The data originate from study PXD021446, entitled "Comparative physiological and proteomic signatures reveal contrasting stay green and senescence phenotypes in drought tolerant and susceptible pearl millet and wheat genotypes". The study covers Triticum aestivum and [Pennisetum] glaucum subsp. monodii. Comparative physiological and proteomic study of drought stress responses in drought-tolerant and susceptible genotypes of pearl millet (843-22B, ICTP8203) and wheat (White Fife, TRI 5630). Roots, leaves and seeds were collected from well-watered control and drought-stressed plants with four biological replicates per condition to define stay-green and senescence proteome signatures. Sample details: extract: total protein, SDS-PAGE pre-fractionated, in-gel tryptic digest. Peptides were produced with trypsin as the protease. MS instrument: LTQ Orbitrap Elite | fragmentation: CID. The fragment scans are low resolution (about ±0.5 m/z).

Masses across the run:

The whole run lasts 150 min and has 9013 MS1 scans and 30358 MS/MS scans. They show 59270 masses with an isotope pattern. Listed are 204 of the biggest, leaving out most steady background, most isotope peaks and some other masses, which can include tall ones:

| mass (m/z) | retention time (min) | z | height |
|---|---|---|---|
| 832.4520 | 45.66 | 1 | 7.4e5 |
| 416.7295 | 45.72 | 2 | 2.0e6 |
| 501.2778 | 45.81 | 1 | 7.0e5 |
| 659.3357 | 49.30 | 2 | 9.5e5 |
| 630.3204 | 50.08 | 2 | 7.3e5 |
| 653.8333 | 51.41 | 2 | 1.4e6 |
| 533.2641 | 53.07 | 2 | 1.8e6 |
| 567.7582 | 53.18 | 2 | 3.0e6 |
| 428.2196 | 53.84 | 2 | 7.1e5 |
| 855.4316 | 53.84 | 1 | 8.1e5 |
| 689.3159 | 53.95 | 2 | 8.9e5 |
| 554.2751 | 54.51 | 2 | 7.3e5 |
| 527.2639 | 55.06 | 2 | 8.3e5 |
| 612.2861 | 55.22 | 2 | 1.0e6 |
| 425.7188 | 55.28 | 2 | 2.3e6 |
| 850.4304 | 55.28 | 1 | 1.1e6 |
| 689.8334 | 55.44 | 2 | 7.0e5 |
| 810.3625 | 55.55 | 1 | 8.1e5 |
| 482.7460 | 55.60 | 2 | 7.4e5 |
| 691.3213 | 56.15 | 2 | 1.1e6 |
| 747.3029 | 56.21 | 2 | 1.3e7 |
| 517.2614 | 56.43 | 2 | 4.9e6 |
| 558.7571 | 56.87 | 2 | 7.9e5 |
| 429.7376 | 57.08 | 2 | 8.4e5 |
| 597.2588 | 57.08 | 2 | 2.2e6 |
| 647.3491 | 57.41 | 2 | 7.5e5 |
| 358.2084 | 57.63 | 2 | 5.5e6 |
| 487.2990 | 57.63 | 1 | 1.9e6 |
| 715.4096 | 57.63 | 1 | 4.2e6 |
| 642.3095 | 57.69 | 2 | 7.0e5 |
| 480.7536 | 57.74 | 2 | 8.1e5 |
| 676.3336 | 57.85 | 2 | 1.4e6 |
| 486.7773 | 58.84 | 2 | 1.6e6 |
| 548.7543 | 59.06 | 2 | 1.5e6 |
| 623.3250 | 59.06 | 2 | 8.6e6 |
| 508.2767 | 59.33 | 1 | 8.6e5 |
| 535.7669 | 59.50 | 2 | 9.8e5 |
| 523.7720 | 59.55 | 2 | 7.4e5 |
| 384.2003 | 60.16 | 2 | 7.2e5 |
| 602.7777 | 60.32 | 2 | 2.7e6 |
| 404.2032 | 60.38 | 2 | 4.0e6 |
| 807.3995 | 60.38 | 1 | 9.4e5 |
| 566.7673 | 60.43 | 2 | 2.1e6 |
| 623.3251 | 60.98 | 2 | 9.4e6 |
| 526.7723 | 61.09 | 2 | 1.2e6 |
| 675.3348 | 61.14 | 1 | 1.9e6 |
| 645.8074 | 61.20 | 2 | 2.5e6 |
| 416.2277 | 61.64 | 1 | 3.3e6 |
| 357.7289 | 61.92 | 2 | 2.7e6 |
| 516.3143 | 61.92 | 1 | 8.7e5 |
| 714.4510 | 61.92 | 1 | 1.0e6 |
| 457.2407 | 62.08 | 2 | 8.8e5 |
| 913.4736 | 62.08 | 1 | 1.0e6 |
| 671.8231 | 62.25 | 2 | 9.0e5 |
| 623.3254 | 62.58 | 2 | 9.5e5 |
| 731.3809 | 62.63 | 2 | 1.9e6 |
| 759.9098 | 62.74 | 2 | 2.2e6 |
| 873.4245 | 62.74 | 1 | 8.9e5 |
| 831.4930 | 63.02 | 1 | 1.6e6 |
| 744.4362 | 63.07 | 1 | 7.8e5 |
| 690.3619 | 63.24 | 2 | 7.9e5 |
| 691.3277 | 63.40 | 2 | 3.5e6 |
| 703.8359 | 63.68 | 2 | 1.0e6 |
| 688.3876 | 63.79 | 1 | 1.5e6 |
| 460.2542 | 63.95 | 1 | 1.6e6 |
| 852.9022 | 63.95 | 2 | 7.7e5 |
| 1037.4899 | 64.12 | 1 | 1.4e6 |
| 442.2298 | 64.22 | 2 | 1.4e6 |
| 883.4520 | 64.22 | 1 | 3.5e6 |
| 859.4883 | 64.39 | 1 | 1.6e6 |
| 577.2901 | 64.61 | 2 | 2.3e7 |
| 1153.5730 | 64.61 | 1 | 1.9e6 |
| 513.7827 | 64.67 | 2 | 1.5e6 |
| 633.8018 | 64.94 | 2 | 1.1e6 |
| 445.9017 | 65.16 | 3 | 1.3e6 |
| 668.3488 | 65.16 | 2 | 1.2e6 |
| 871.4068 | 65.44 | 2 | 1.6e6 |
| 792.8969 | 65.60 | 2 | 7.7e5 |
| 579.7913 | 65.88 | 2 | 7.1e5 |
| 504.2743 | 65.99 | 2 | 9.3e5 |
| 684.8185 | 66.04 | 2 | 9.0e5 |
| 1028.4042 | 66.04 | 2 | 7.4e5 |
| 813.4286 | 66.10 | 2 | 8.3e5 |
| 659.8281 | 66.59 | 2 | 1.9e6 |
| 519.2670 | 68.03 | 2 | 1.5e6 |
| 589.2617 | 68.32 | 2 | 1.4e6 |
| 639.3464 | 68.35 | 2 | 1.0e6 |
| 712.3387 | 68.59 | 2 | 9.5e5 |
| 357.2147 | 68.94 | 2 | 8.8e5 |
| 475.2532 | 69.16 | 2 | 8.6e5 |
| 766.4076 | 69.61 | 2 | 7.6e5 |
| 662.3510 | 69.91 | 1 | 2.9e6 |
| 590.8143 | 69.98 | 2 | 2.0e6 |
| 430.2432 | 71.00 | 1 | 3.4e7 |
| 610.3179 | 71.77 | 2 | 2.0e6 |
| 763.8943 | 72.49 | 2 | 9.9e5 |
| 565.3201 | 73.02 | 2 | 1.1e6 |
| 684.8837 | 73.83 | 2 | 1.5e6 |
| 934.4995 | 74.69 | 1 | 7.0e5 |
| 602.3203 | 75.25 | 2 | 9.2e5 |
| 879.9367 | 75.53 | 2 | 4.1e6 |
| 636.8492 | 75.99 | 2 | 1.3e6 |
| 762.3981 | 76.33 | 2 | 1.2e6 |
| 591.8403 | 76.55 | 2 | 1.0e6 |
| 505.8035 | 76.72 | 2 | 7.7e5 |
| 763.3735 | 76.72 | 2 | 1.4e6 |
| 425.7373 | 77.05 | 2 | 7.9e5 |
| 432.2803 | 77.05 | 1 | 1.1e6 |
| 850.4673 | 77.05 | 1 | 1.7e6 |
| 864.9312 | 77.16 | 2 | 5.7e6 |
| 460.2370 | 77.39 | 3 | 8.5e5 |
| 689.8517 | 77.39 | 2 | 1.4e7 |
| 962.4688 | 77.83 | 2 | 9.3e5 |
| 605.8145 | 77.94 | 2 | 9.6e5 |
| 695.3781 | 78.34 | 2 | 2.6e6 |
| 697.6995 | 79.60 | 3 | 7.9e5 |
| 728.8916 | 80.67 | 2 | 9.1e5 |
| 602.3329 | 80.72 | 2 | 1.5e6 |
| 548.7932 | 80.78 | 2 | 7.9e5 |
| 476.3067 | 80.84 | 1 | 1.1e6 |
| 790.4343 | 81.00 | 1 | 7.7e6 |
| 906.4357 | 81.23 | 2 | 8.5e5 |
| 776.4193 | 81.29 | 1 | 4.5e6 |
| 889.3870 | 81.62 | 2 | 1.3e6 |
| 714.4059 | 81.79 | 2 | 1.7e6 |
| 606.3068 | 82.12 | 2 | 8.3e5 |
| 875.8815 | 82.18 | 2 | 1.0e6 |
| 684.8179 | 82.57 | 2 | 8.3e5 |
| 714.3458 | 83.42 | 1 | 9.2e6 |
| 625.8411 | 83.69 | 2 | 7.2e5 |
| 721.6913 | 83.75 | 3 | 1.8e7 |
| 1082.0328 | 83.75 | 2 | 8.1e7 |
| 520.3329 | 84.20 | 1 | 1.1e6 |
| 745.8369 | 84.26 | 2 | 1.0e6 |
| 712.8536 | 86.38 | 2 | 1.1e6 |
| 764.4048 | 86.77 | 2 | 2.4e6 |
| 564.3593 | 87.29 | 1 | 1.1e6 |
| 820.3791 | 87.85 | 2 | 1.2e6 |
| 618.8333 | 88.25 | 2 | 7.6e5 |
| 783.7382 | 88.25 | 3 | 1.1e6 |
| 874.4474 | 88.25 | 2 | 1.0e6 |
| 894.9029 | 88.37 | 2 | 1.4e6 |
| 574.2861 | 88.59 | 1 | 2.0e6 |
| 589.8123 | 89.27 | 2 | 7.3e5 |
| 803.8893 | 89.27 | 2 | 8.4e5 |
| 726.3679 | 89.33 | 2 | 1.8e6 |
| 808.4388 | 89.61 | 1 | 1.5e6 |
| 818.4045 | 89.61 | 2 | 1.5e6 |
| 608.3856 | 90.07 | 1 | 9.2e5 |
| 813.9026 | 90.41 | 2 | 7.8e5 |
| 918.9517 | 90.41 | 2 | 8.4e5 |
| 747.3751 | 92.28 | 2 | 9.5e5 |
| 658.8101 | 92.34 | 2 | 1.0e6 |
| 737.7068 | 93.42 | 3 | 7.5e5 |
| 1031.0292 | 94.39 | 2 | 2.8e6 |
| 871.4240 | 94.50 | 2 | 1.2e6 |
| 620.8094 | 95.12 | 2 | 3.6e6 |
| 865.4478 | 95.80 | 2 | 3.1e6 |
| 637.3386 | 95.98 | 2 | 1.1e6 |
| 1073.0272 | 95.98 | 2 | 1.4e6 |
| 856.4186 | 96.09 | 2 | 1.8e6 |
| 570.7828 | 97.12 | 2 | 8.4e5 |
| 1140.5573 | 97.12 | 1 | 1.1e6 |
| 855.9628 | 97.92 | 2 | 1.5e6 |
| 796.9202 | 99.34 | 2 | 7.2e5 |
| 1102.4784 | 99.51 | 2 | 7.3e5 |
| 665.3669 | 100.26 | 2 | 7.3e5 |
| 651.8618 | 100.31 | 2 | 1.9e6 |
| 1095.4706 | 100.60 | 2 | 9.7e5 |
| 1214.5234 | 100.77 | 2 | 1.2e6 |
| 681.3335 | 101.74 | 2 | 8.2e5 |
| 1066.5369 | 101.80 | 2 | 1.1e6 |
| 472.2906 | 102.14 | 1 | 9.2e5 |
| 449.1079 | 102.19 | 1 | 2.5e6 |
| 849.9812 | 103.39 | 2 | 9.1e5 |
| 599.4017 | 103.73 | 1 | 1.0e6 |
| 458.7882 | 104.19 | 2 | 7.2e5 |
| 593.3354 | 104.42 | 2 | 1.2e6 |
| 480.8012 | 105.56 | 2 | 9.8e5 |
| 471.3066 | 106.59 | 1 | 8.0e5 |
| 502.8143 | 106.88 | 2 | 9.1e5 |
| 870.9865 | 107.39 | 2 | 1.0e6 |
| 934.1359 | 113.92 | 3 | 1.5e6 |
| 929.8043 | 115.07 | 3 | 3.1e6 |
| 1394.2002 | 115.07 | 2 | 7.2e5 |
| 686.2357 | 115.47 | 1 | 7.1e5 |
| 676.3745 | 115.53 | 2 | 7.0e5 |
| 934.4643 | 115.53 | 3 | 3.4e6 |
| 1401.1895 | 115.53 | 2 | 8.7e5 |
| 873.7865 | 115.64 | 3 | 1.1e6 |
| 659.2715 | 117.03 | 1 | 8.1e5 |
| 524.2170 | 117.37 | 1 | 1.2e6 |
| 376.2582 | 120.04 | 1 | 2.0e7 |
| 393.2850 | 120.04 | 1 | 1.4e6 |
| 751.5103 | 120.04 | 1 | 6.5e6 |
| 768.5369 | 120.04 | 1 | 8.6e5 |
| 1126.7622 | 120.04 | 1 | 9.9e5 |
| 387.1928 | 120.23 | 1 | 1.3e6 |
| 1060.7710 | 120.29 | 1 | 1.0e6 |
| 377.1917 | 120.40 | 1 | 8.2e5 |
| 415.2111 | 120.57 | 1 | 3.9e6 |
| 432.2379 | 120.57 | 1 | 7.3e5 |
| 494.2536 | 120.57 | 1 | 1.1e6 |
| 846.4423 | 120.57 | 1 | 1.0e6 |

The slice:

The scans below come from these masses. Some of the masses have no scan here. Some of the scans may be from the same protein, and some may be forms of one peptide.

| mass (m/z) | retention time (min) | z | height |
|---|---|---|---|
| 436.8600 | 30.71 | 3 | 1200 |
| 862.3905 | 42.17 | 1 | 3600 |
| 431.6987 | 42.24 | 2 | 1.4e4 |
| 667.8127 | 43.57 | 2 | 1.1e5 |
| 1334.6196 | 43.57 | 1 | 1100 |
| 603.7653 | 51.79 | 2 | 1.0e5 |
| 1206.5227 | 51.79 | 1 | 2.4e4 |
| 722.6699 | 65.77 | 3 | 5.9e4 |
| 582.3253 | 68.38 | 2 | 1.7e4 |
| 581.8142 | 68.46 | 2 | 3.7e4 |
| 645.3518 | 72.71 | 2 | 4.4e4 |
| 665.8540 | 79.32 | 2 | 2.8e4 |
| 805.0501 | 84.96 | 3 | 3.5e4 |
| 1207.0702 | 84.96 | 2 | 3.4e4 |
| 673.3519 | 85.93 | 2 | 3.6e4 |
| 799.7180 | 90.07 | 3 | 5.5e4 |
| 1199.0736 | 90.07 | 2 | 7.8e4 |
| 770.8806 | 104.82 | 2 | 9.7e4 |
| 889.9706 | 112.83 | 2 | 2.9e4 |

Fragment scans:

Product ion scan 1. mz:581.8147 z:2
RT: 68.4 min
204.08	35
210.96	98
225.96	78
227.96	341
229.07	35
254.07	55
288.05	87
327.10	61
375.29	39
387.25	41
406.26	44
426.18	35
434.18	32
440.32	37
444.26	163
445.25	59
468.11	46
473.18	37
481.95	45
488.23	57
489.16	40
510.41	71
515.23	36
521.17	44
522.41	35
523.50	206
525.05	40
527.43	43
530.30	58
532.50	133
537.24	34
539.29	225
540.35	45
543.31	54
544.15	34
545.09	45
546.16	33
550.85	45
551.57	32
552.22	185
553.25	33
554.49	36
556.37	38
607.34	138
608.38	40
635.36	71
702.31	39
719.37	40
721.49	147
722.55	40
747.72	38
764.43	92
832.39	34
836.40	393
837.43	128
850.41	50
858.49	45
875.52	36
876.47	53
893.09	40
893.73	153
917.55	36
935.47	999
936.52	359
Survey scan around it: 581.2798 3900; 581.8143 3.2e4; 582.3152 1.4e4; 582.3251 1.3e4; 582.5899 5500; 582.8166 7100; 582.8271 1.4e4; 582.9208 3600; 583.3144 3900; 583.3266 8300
ID: VQVDNYGVLR - 0.99
Source protein: SHSP domain-containing protein (CFC21_069667, A0A9R1HEI9, Triticum aestivum)
Interpreted peaks: 210.96 b2-NH3; 227.96 b2; 288.05 y2; 327.10 b3; 387.25 y3; 444.26 y4; 445.25 y4 isotope; 523.50 y9-H2O 2+; 532.50 y9 2+; 539.29 b5-NH3; 540.35 b5-NH3 isotope; 556.37 b5; 607.34 y5; 608.38 y5 isotope; 702.31 b6-NH3; 719.37 b6; 721.49 y6; 722.55 y6 isotope; 836.40 y7; 837.43 y7 isotope; 875.52 b8; 917.55 y8-H2O; 935.47 y8; 936.52 y8 isotope

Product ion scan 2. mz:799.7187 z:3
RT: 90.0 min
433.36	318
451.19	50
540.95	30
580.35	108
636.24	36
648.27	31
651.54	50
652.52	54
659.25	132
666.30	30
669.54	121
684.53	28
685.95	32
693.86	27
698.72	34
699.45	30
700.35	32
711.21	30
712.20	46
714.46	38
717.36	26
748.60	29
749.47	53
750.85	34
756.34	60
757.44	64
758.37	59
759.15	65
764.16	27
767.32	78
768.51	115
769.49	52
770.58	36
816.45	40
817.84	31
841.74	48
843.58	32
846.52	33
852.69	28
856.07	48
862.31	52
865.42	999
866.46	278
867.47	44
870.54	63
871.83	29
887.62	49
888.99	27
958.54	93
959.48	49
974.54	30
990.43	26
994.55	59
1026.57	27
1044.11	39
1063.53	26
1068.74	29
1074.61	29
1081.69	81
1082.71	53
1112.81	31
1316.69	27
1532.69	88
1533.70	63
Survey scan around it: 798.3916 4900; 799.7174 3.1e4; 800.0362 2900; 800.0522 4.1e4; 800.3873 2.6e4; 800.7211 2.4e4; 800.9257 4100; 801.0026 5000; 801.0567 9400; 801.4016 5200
ID: VLVNSGVFAADNESEPGMELYR - 0.99
Source protein: O-methyltransferase domain-containing protein (LOC123154338, A0A3B6RCI1, Triticum aestivum)
Interpreted peaks: 433.36 y3-H2O or y7 2+; 451.19 y3; 580.35 y4; 659.25 b13 2+; 669.54 b7; 768.51 y6; 769.49 y6 isotope; 816.45 b8; 865.42 y7; 866.46 y7 isotope; 870.54 b9-NH3; 887.62 b9; 958.54 b10; 959.48 b10 isotope; 994.55 y8; 1063.53 y9-H2O; 1081.69 y9; 1082.71 y9 isotope; 1316.69 b13; 1532.69 b15; 1533.70 b15 isotope

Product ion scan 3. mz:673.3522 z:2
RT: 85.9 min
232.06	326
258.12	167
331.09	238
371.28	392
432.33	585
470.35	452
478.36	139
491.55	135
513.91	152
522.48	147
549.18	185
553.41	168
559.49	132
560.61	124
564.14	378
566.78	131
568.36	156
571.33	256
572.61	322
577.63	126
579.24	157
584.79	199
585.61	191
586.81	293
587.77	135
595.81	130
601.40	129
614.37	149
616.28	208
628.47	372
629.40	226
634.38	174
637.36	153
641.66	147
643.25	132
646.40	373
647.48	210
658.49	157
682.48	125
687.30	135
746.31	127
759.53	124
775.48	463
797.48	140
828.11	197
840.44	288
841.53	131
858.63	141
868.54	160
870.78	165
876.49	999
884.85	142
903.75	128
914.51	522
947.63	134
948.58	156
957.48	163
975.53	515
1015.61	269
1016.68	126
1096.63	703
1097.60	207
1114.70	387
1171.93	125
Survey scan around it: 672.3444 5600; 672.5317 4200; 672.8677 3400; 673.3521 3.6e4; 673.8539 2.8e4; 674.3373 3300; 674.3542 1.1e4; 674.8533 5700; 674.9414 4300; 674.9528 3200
ID: [Acetyl]-ASGLVTEDVTVGR - 0.99
Source protein: RNA polymerase subunit H/Rpb5 C-terminal domain-containing protein (LOC123079481, A0A077S3H1, Triticum aestivum)
Interpreted peaks: 232.06 y2; 258.12 b3; 371.28 b4; 432.33 y4; 470.35 b5; 553.41 b6-H2O; 571.33 b6; 646.40 y6; 647.48 y6 isotope; 682.48 b7-H2O; 775.48 y7; 797.48 b8-H2O; 876.49 y8; 914.51 b9; 975.53 y9; 1015.61 b10; 1016.68 b10 isotope; 1096.63 b11-H2O; 1097.60 b11-H2O isotope; 1114.70 b11

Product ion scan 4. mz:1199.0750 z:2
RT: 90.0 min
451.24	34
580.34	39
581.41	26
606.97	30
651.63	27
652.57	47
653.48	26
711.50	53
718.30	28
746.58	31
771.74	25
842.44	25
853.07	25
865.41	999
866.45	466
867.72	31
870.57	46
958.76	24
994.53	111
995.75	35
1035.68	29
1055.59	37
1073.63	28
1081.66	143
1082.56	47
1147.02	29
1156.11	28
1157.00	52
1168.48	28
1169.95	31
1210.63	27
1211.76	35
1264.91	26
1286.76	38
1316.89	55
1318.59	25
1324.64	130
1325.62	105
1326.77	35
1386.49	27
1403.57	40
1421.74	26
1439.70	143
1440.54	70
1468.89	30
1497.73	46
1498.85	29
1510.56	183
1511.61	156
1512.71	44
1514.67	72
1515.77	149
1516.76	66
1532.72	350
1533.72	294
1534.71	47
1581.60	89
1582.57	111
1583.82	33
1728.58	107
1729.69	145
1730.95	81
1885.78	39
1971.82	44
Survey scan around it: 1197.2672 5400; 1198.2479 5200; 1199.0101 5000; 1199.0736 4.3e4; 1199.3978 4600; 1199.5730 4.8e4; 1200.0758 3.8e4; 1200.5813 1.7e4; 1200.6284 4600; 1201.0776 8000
Same neutral mass as scan 2, at another charge and at about the same time. Shared peaks include scan 2's b10, b13, b15, y3, y4, y7, y8 and y9.
ID: VLVNSGVFAADNESEPGMELYR - 0.99
Source protein: O-methyltransferase domain-containing protein (LOC123154338, A0A3B6RCI1, Triticum aestivum)
Interpreted peaks: 451.24 y3; 580.34 y4; 651.63 b7-H2O; 652.57 b7-NH3; 653.48 b7-NH3 isotope; 711.50 y5; 865.41 y7; 866.45 y7 isotope; 870.57 b9-NH3; 958.76 b10; 994.53 y8; 1055.59 b11-H2O; 1073.63 b11; 1081.66 y9; 1082.56 y9 isotope; 1210.63 y10; 1316.89 b13; 1324.64 y11; 1325.62 y11 isotope; 1403.57 b14; 1421.74 y12-H2O; 1439.70 y12; 1440.54 y12 isotope; 1510.56 y13; 1511.61 y13 isotope; 1514.67 b15-H2O; 1515.77 b15-NH3; 1516.76 b15-NH3 isotope; 1532.72 b15; 1533.72 b15 isotope; 1581.60 y14; 1728.58 y15; 1971.82 y18

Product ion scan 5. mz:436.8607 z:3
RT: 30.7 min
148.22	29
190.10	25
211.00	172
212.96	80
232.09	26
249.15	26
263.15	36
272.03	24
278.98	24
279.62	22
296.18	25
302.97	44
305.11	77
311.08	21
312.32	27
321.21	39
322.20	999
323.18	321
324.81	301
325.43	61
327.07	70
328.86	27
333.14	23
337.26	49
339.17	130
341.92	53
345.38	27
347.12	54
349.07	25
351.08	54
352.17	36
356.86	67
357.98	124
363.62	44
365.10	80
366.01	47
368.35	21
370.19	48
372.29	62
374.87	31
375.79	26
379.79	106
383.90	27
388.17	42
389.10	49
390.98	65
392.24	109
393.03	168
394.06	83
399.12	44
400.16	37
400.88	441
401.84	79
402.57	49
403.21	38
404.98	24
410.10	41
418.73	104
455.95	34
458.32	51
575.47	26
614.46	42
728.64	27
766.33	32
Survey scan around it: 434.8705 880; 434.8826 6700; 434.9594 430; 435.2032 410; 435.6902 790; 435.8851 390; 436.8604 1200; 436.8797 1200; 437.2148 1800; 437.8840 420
ID: none found

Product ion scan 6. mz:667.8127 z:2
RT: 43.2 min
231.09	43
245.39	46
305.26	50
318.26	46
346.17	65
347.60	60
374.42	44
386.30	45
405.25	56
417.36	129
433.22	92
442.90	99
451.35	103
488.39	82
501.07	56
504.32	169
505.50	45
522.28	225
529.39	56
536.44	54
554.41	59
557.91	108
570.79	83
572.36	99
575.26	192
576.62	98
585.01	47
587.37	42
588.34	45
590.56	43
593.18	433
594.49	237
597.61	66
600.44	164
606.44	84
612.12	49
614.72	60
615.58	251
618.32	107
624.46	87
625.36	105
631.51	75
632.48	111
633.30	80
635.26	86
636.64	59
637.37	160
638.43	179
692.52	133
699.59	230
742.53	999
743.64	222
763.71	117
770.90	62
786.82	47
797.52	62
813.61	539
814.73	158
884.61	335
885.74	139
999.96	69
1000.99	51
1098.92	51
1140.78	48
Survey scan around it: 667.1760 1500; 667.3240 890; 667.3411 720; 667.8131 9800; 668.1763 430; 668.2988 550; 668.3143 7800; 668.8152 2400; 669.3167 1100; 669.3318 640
ID: KAGGSK[Carbamyl]AVAADDDS - 0.85
Source protein: Protein H2A.7 (H2A-4, Q43312, Triticum aestivum)
Interpreted peaks: 318.26 y3-H2O; 433.22 y4-H2O; 442.90 b10 2+; 451.35 y4; 504.32 y5-H2O; 505.50 y5-H2O isotope; 522.28 y5; 554.41 b6-H2O; 557.91 b12 2+; 572.36 b6; 575.26 y6-H2O; 593.18 y6; 615.58 b13 2+ or a7; 625.36 b7-H2O; 692.52 y7; 742.53 b8; 743.64 b8 isotope; 813.61 b9; 814.73 b9 isotope; 884.61 b10; 885.74 b10 isotope

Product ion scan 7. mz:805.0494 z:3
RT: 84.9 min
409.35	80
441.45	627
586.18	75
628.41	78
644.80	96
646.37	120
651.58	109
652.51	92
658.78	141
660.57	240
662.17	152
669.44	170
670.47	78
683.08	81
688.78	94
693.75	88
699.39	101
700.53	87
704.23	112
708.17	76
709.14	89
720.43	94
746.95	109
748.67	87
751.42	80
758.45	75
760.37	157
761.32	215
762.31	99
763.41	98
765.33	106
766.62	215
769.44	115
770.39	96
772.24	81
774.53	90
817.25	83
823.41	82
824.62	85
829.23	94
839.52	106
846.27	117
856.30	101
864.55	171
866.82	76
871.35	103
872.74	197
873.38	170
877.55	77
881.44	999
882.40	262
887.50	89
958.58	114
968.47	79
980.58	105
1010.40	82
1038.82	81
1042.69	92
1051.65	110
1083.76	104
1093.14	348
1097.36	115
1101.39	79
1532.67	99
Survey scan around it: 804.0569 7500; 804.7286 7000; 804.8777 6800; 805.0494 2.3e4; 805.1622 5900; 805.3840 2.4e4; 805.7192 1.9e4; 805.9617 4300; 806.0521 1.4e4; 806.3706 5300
Relative to scan 4, this peptide measures about 15.99 Da heavier. The peaks in common include scan 4's b10 and b15. Shifted by that mass: that scan's y7 to 881.44, y8 to 1010.40, y9 to 1097.36.
ID: VLVNSGVFAADNESEPGM[Oxidation]ELYR - 0.85
Source protein: O-methyltransferase domain-containing protein (LOC123154338, A0A3B6RCI1, Triticum aestivum)
Interpreted peaks: 409.35 b4-NH3; 441.45 y7 2+; 658.78 b13 2+; 669.44 b7; 670.47 b7 isotope; 881.44 y7; 882.40 y7 isotope; 887.50 b9; 958.58 b10; 1010.40 y8; 1038.82 b20 2+; 1051.65 y19 2+; 1097.36 y9; 1101.39 y20 2+; 1532.67 b15

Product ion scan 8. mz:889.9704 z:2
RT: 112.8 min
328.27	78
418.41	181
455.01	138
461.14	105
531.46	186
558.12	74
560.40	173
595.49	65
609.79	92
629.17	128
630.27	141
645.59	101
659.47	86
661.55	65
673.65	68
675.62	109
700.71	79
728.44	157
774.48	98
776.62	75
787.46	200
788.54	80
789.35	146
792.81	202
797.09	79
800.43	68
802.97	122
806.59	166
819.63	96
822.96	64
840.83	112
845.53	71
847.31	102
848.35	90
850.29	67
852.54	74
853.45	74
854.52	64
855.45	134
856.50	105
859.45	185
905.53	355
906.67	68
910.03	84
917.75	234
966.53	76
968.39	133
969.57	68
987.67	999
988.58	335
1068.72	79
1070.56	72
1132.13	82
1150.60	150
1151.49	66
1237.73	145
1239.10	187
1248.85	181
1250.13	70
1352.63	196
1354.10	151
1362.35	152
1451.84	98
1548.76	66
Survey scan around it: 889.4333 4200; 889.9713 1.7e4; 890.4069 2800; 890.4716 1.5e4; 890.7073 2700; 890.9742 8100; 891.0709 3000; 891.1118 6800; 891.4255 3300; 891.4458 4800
ID: DLVVDSYLPFVLGEGR - 0.99
Source protein: AAA+ ATPase domain-containing protein (CFC21_111533, A0A9R1MR50, Triticum aestivum)
Interpreted peaks: 328.27 b3; 418.41 y4; 531.46 y5; 629.17 b6; 630.27 y6; 774.48 b7-H2O; 905.53 b8; 906.67 b8 isotope; 987.67 y9; 988.58 y9 isotope; 1150.60 y10; 1151.49 y10 isotope; 1237.73 y11; 1248.85 b11; 1352.63 y12; 1451.84 y13

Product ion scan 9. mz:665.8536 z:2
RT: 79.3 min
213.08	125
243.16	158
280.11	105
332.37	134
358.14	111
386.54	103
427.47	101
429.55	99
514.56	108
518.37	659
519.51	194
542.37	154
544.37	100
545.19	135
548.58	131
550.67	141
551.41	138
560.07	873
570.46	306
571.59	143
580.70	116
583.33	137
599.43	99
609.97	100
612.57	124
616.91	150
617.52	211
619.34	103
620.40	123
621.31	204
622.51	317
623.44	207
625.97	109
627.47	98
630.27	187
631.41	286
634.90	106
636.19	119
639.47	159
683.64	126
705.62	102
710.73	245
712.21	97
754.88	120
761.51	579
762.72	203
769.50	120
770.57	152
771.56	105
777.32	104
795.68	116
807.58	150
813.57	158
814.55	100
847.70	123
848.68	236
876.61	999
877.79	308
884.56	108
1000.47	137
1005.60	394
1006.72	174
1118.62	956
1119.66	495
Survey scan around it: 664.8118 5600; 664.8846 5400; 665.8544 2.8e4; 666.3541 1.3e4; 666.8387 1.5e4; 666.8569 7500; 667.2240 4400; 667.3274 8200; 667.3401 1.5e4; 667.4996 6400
ID: LVLEDGSVWNAK - 0.99
Source protein: Carbamoyl phosphate synthase small chain, chloroplastic (LOC123103246, A0A3B6KGJ0, Triticum aestivum)
Interpreted peaks: 332.37 y3; 427.47 a4; 518.37 y4; 519.51 y4 isotope; 542.37 a5; 560.07 y10 2+; 570.46 b5; 571.59 b5 isotope; 599.43 y5-H2O or a6; 617.52 y5; 627.47 b6; 761.51 y7; 813.57 b8; 814.55 b8 isotope; 876.61 y8; 877.79 y8 isotope; 1005.60 y9; 1006.72 y9 isotope; 1118.62 y10; 1119.66 y10 isotope

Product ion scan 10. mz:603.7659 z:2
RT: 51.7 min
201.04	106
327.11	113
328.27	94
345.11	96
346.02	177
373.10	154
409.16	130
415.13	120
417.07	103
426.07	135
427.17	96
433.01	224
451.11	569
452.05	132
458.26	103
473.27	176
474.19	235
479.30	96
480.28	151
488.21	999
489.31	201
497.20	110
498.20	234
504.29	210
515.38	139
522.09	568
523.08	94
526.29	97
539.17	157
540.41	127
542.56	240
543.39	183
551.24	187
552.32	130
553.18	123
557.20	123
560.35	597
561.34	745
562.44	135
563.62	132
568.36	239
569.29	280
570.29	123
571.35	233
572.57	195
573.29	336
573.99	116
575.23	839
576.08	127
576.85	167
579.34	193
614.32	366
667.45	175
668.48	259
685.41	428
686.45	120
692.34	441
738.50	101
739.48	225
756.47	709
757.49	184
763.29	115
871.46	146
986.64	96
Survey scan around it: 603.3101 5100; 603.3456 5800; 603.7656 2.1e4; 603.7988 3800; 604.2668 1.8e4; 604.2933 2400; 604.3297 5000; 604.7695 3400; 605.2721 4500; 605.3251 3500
Against scan 6, the neutral mass is about 128.09 Da lighter. Shared peaks include scan 6's y4, y5 and y7. Shifted by that mass: that scan's b8 to 614.32 (b7 here), b9 to 685.41 (b8 here), b10 to 756.47 (b9 here).
ID: AGGSK[Carbamyl]AVAADDDS - 0.90
Source protein: Protein H2A.7 (H2A-4, Q43312, Triticum aestivum)
Interpreted peaks: 451.11 y4; 452.05 y4 isotope; 497.20 b6-H2O; 498.20 b6-NH3; 515.38 b6; 522.09 y5; 523.08 y5 isotope; 568.36 y12 2+; 614.32 b7; 667.45 b8-H2O; 685.41 b8; 686.45 b8 isotope; 692.34 y7; 738.50 b9-H2O; 756.47 b9; 757.49 b9 isotope; 763.29 y8; 871.46 b10

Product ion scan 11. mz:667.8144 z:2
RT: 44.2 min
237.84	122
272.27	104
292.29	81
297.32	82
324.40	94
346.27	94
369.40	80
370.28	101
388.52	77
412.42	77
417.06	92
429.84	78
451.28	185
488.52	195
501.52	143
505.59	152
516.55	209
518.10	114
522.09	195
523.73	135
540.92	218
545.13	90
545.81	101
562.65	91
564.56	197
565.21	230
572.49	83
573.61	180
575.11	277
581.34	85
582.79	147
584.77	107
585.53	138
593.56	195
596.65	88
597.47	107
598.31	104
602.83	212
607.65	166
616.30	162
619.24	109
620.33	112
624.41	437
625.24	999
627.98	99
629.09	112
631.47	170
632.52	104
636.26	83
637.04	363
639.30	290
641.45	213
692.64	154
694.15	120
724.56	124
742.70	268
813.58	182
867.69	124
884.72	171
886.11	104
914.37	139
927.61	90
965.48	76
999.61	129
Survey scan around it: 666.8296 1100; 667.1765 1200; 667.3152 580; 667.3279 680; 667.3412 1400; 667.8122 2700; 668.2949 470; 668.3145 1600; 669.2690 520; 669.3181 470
The same precursor as scan 6. The peaks in common include that scan's b6, b8, b9, b10, y4, y6 and y7.
ID: KAGGSK[Carbamyl]AVAADDDS - 0.70; K[Carbamyl]AGGSKAVAADDDS - 0.20
Source protein: Protein H2A.7 (H2A-4, Q43312, Triticum aestivum)
Interpreted peaks (top candidate): 297.32 b4-NH3; 451.28 y4; 572.49 b6; 593.56 y6; 692.64 y7; 724.56 b8-H2O; 742.70 b8; 813.58 b9; 867.69 b10-NH3; 884.72 b10; 999.61 b11

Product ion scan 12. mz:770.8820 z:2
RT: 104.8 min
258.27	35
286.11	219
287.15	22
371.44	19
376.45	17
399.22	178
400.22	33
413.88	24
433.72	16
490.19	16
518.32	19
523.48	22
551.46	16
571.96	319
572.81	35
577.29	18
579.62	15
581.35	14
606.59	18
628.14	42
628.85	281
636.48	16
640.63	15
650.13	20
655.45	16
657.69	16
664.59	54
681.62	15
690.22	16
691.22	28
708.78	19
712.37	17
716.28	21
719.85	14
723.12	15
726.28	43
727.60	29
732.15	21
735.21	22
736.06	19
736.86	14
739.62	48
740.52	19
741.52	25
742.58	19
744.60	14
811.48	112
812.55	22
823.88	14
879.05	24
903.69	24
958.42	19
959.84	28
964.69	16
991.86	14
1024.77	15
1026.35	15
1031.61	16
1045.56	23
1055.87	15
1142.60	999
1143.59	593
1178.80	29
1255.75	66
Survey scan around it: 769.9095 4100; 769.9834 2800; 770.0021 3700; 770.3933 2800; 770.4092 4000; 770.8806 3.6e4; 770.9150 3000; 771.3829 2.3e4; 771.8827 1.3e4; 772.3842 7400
ID: DGLLPSFFSDVSEK - 0.99
Source protein: Cationic amino acid transporter C-terminal domain-containing protein (LOC123102069, A0A3B6KCN8, Triticum aestivum)
Interpreted peaks: 286.11 b3; 399.22 b4; 400.22 b4 isotope; 523.48 y9 2+; 571.96 y10 2+; 664.59 y6; 811.48 y7; 812.55 y7 isotope; 1045.56 y9; 1142.60 y10; 1143.59 y10 isotope; 1178.80 b11; 1255.75 y11

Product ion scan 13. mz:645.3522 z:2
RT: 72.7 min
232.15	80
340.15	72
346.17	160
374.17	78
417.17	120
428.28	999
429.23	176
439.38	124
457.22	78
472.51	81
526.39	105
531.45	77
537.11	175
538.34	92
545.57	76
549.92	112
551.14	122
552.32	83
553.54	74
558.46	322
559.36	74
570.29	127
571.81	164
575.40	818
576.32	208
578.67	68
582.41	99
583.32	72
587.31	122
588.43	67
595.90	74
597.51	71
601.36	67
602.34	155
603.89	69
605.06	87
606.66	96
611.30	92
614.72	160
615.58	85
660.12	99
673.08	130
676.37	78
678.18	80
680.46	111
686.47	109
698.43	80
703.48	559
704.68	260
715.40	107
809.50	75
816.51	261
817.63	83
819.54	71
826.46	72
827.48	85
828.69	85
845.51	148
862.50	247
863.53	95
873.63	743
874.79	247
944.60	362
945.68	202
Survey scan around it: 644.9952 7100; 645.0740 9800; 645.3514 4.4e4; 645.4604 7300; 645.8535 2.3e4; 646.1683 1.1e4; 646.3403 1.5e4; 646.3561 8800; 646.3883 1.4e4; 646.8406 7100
ID: SSK[Carbamyl]AGLQFPVGR - 0.90
Source protein: Protein H2A.7 (H2A-4, Q43312, Triticum aestivum) (or a close relative)
Interpreted peaks: 232.15 y2; 346.17 b3; 417.17 b4; 428.28 y4; 429.23 y4 isotope; 457.22 b5-NH3; 558.46 y10 2+ or b11 2+; 570.29 b6-NH3; 575.40 y5; 576.32 y5 isotope; 587.31 b6; 698.43 b7-NH3; 703.48 y6; 704.68 y6 isotope; 715.40 b7; 816.51 y7; 817.63 y7 isotope; 845.51 b8-NH3; 862.50 b8; 863.53 b8 isotope; 873.63 y8; 874.79 y8 isotope; 944.60 y9; 945.68 y9 isotope

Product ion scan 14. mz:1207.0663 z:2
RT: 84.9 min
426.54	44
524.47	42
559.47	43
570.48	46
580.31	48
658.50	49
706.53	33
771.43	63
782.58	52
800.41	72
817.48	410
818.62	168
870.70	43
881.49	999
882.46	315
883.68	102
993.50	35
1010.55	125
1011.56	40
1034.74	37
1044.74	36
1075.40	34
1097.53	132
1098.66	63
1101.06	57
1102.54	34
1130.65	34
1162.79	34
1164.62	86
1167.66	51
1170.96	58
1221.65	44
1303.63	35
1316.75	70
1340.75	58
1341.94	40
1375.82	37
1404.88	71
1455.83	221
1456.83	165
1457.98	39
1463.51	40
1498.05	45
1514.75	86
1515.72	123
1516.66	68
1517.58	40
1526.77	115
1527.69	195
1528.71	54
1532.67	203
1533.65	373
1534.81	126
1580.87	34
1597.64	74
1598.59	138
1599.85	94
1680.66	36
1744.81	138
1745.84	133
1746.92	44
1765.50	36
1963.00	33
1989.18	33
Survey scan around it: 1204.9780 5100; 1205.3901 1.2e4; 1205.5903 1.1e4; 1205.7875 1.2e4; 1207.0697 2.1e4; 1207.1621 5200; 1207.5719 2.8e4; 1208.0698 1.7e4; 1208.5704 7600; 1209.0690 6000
The same neutral mass as scan 7, in a different charge state and at about the same time. Recurring here: scan 7's b15, y7, y8, y9 and y20 2+.
ID: VLVNSGVFAADNESEPGM[Oxidation]ELYR - 0.95
Source protein: O-methyltransferase domain-containing protein (LOC123154338, A0A3B6RCI1, Triticum aestivum)
Interpreted peaks: 570.48 b6; 580.31 y4; 881.49 y7; 882.46 y7 isotope; 993.50 y8-NH3; 1010.55 y8; 1011.56 y8 isotope; 1097.53 y9; 1098.66 y9 isotope; 1101.06 y20 2+; 1316.75 b13; 1340.75 y11; 1341.94 y11 isotope; 1375.82 a14; 1455.83 y12; 1456.83 y12 isotope; 1514.75 b15-H2O; 1515.72 b15-NH3; 1516.66 b15-NH3 isotope; 1526.77 y13; 1532.67 b15; 1597.64 y14; 1744.81 y15; 1745.84 y15 isotope; 1963.00 b19

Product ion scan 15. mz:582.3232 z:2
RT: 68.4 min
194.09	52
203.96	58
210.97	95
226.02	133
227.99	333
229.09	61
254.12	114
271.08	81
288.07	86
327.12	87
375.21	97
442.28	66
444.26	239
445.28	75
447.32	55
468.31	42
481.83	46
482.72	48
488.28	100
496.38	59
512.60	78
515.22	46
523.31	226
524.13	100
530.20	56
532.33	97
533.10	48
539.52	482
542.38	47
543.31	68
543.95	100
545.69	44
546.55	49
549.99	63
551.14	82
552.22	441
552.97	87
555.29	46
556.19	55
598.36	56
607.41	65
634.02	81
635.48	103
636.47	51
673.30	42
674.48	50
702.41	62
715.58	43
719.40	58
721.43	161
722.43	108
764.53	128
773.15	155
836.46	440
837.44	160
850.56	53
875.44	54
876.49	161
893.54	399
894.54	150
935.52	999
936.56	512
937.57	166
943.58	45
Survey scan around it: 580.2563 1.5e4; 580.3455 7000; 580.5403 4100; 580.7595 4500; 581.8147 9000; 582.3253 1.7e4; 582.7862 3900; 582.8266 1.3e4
ID: VQVDNYGVLR with an M+1 precursor - 0.90
Source protein: SHSP domain-containing protein (CFC21_069667, A0A9R1HEI9, Triticum aestivum)
Interpreted peaks: 227.99 b2; 327.12 b3; 442.28 b4; 444.26 y4; 445.28 y4 isotope; 468.31 y8 2+; 523.31 y9-H2O 2+; 532.33 y9 2+; 556.19 b5; 607.41 y5; 702.41 b6-NH3; 719.40 b6; 721.43 y6; 836.46 y7; 837.44 y7 isotope; 875.44 b8; 935.52 y8; 936.56 y8 isotope

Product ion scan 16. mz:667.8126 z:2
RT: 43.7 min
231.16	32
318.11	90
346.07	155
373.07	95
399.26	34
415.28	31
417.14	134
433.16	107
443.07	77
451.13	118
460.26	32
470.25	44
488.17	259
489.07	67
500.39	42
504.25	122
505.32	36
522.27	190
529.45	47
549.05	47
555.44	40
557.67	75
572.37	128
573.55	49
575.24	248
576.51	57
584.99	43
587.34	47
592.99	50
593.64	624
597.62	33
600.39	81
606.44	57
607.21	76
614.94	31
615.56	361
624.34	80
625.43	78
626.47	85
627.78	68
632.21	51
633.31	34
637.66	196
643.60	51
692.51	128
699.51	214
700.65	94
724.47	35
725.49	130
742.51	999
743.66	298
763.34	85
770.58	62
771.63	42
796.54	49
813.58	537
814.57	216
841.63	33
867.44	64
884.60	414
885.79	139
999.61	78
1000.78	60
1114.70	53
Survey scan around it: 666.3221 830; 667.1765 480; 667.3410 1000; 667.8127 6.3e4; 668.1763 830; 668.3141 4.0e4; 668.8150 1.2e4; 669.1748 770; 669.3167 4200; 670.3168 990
The same precursor as scan 6. Shared peaks include that scan's b6, b8, b9, b10, y4, y5 and y7.
ID: KAGGSK[Carbamyl]AVAADDDS - 0.90
Source protein: Protein H2A.7 (H2A-4, Q43312, Triticum aestivum)
Interpreted peaks: 318.11 y3-H2O; 433.16 y4-H2O; 451.13 y4; 504.25 y5-H2O; 505.32 y5-H2O isotope; 522.27 y5; 555.44 b6-NH3; 572.37 b6; 573.55 b6 isotope; 575.24 y6-H2O; 615.56 b13 2+; 626.47 b7-NH3; 692.51 y7; 724.47 b8-H2O; 725.49 b8-NH3; 742.51 b8; 743.66 b8 isotope; 763.34 y8; 796.54 b9-NH3; 813.58 b9; 814.57 b9 isotope; 884.60 b10; 885.79 b10 isotope; 999.61 b11; 1000.78 b11 isotope; 1114.70 b12

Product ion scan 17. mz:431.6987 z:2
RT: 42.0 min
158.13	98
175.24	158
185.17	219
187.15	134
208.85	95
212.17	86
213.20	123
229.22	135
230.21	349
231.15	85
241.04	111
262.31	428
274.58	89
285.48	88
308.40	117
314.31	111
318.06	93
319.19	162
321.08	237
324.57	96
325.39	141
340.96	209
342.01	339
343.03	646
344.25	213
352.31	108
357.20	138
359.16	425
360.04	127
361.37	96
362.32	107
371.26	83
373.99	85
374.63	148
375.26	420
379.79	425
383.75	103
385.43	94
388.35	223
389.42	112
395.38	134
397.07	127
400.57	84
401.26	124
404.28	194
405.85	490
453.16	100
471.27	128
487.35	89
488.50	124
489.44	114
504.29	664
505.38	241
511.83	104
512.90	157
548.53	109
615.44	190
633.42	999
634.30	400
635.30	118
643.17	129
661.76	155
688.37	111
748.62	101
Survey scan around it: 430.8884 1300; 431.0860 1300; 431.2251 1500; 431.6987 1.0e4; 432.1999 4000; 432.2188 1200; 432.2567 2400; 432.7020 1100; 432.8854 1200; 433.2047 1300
ID: NDEELSR - 0.99
Source protein: Protein H2A.7 (H2A-4, Q43312, Triticum aestivum)
Interpreted peaks: 158.13 y1-NH3; 175.24 y1; 212.17 b2-H2O; 213.20 b2-NH3; 230.21 b2; 262.31 y2; 359.16 b3; 360.04 b3 isotope; 375.26 y3; 471.27 b4-NH3; 487.35 y4-NH3; 504.29 y4; 505.38 y4 isotope; 615.44 y5-H2O; 633.42 y5; 634.30 y5 isotope; 688.37 b6

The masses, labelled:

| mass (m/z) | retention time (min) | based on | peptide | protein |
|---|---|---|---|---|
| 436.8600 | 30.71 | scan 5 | unknown | - |
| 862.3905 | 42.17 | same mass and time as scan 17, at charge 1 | NDEELSR | H2A-4 |
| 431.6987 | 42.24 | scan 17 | NDEELSR | H2A-4 |
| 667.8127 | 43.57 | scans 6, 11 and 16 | KAGGSK[Carbamyl]AVAADDDS | H2A-4 |
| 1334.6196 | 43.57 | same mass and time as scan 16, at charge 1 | KAGGSK[Carbamyl]AVAADDDS | H2A-4 |
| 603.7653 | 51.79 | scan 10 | AGGSK[Carbamyl]AVAADDDS | H2A-4 |
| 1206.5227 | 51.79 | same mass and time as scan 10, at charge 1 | AGGSK[Carbamyl]AVAADDDS | H2A-4 |
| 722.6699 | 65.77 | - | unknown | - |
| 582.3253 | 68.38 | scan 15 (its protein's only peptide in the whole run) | VQVDNYGVLR with an M+1 precursor | SHSP domain-containing protein (A0A9R1HEI9) (rests on one peptide) |
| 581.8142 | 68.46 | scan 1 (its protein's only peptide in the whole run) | VQVDNYGVLR | SHSP domain-containing protein (A0A9R1HEI9) (rests on one peptide) |
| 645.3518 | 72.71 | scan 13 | SSK[Carbamyl]AGLQFPVGR | H2A-4 (or a close relative) |
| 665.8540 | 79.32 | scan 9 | LVLEDGSVWNAK | Carbamoyl phosphate synthase small chain, chloroplastic (A0A3B6KGJ0) |
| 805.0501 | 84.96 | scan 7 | VLVNSGVFAADNESEPGM[Oxidation]ELYR | O-methyltransferase domain-containing protein (A0A3B6RCI1) |
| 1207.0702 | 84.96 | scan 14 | VLVNSGVFAADNESEPGM[Oxidation]ELYR | O-methyltransferase domain-containing protein (A0A3B6RCI1) |
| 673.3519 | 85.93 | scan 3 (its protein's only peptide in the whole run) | [Acetyl]-ASGLVTEDVTVGR | RNA polymerase subunit H/Rpb5 C-terminal domain-containing protein (A0A077S3H1) (rests on one peptide) |
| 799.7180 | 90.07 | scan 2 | VLVNSGVFAADNESEPGMELYR | O-methyltransferase domain-containing protein (A0A3B6RCI1) |
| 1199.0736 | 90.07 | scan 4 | VLVNSGVFAADNESEPGMELYR | O-methyltransferase domain-containing protein (A0A3B6RCI1) |
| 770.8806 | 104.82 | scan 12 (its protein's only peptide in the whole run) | DGLLPSFFSDVSEK | Cationic amino acid transporter C-terminal domain-containing protein (A0A3B6KCN8) (rests on one peptide) |
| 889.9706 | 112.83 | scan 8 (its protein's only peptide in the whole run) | DLVVDSYLPFVLGEGR | AAA+ ATPase domain-containing protein (A0A9R1MR50) (rests on one peptide) |

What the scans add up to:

- Scans 6, 10, 11, 13, 16 and 17: 4 peptides of Protein H2A.7 (H2A-4, Q43312, Triticum aestivum). These scans cover residues 20-31, 91-97 and 121-134 of its 134 residues. 1 of the peptides could also come from a close relative.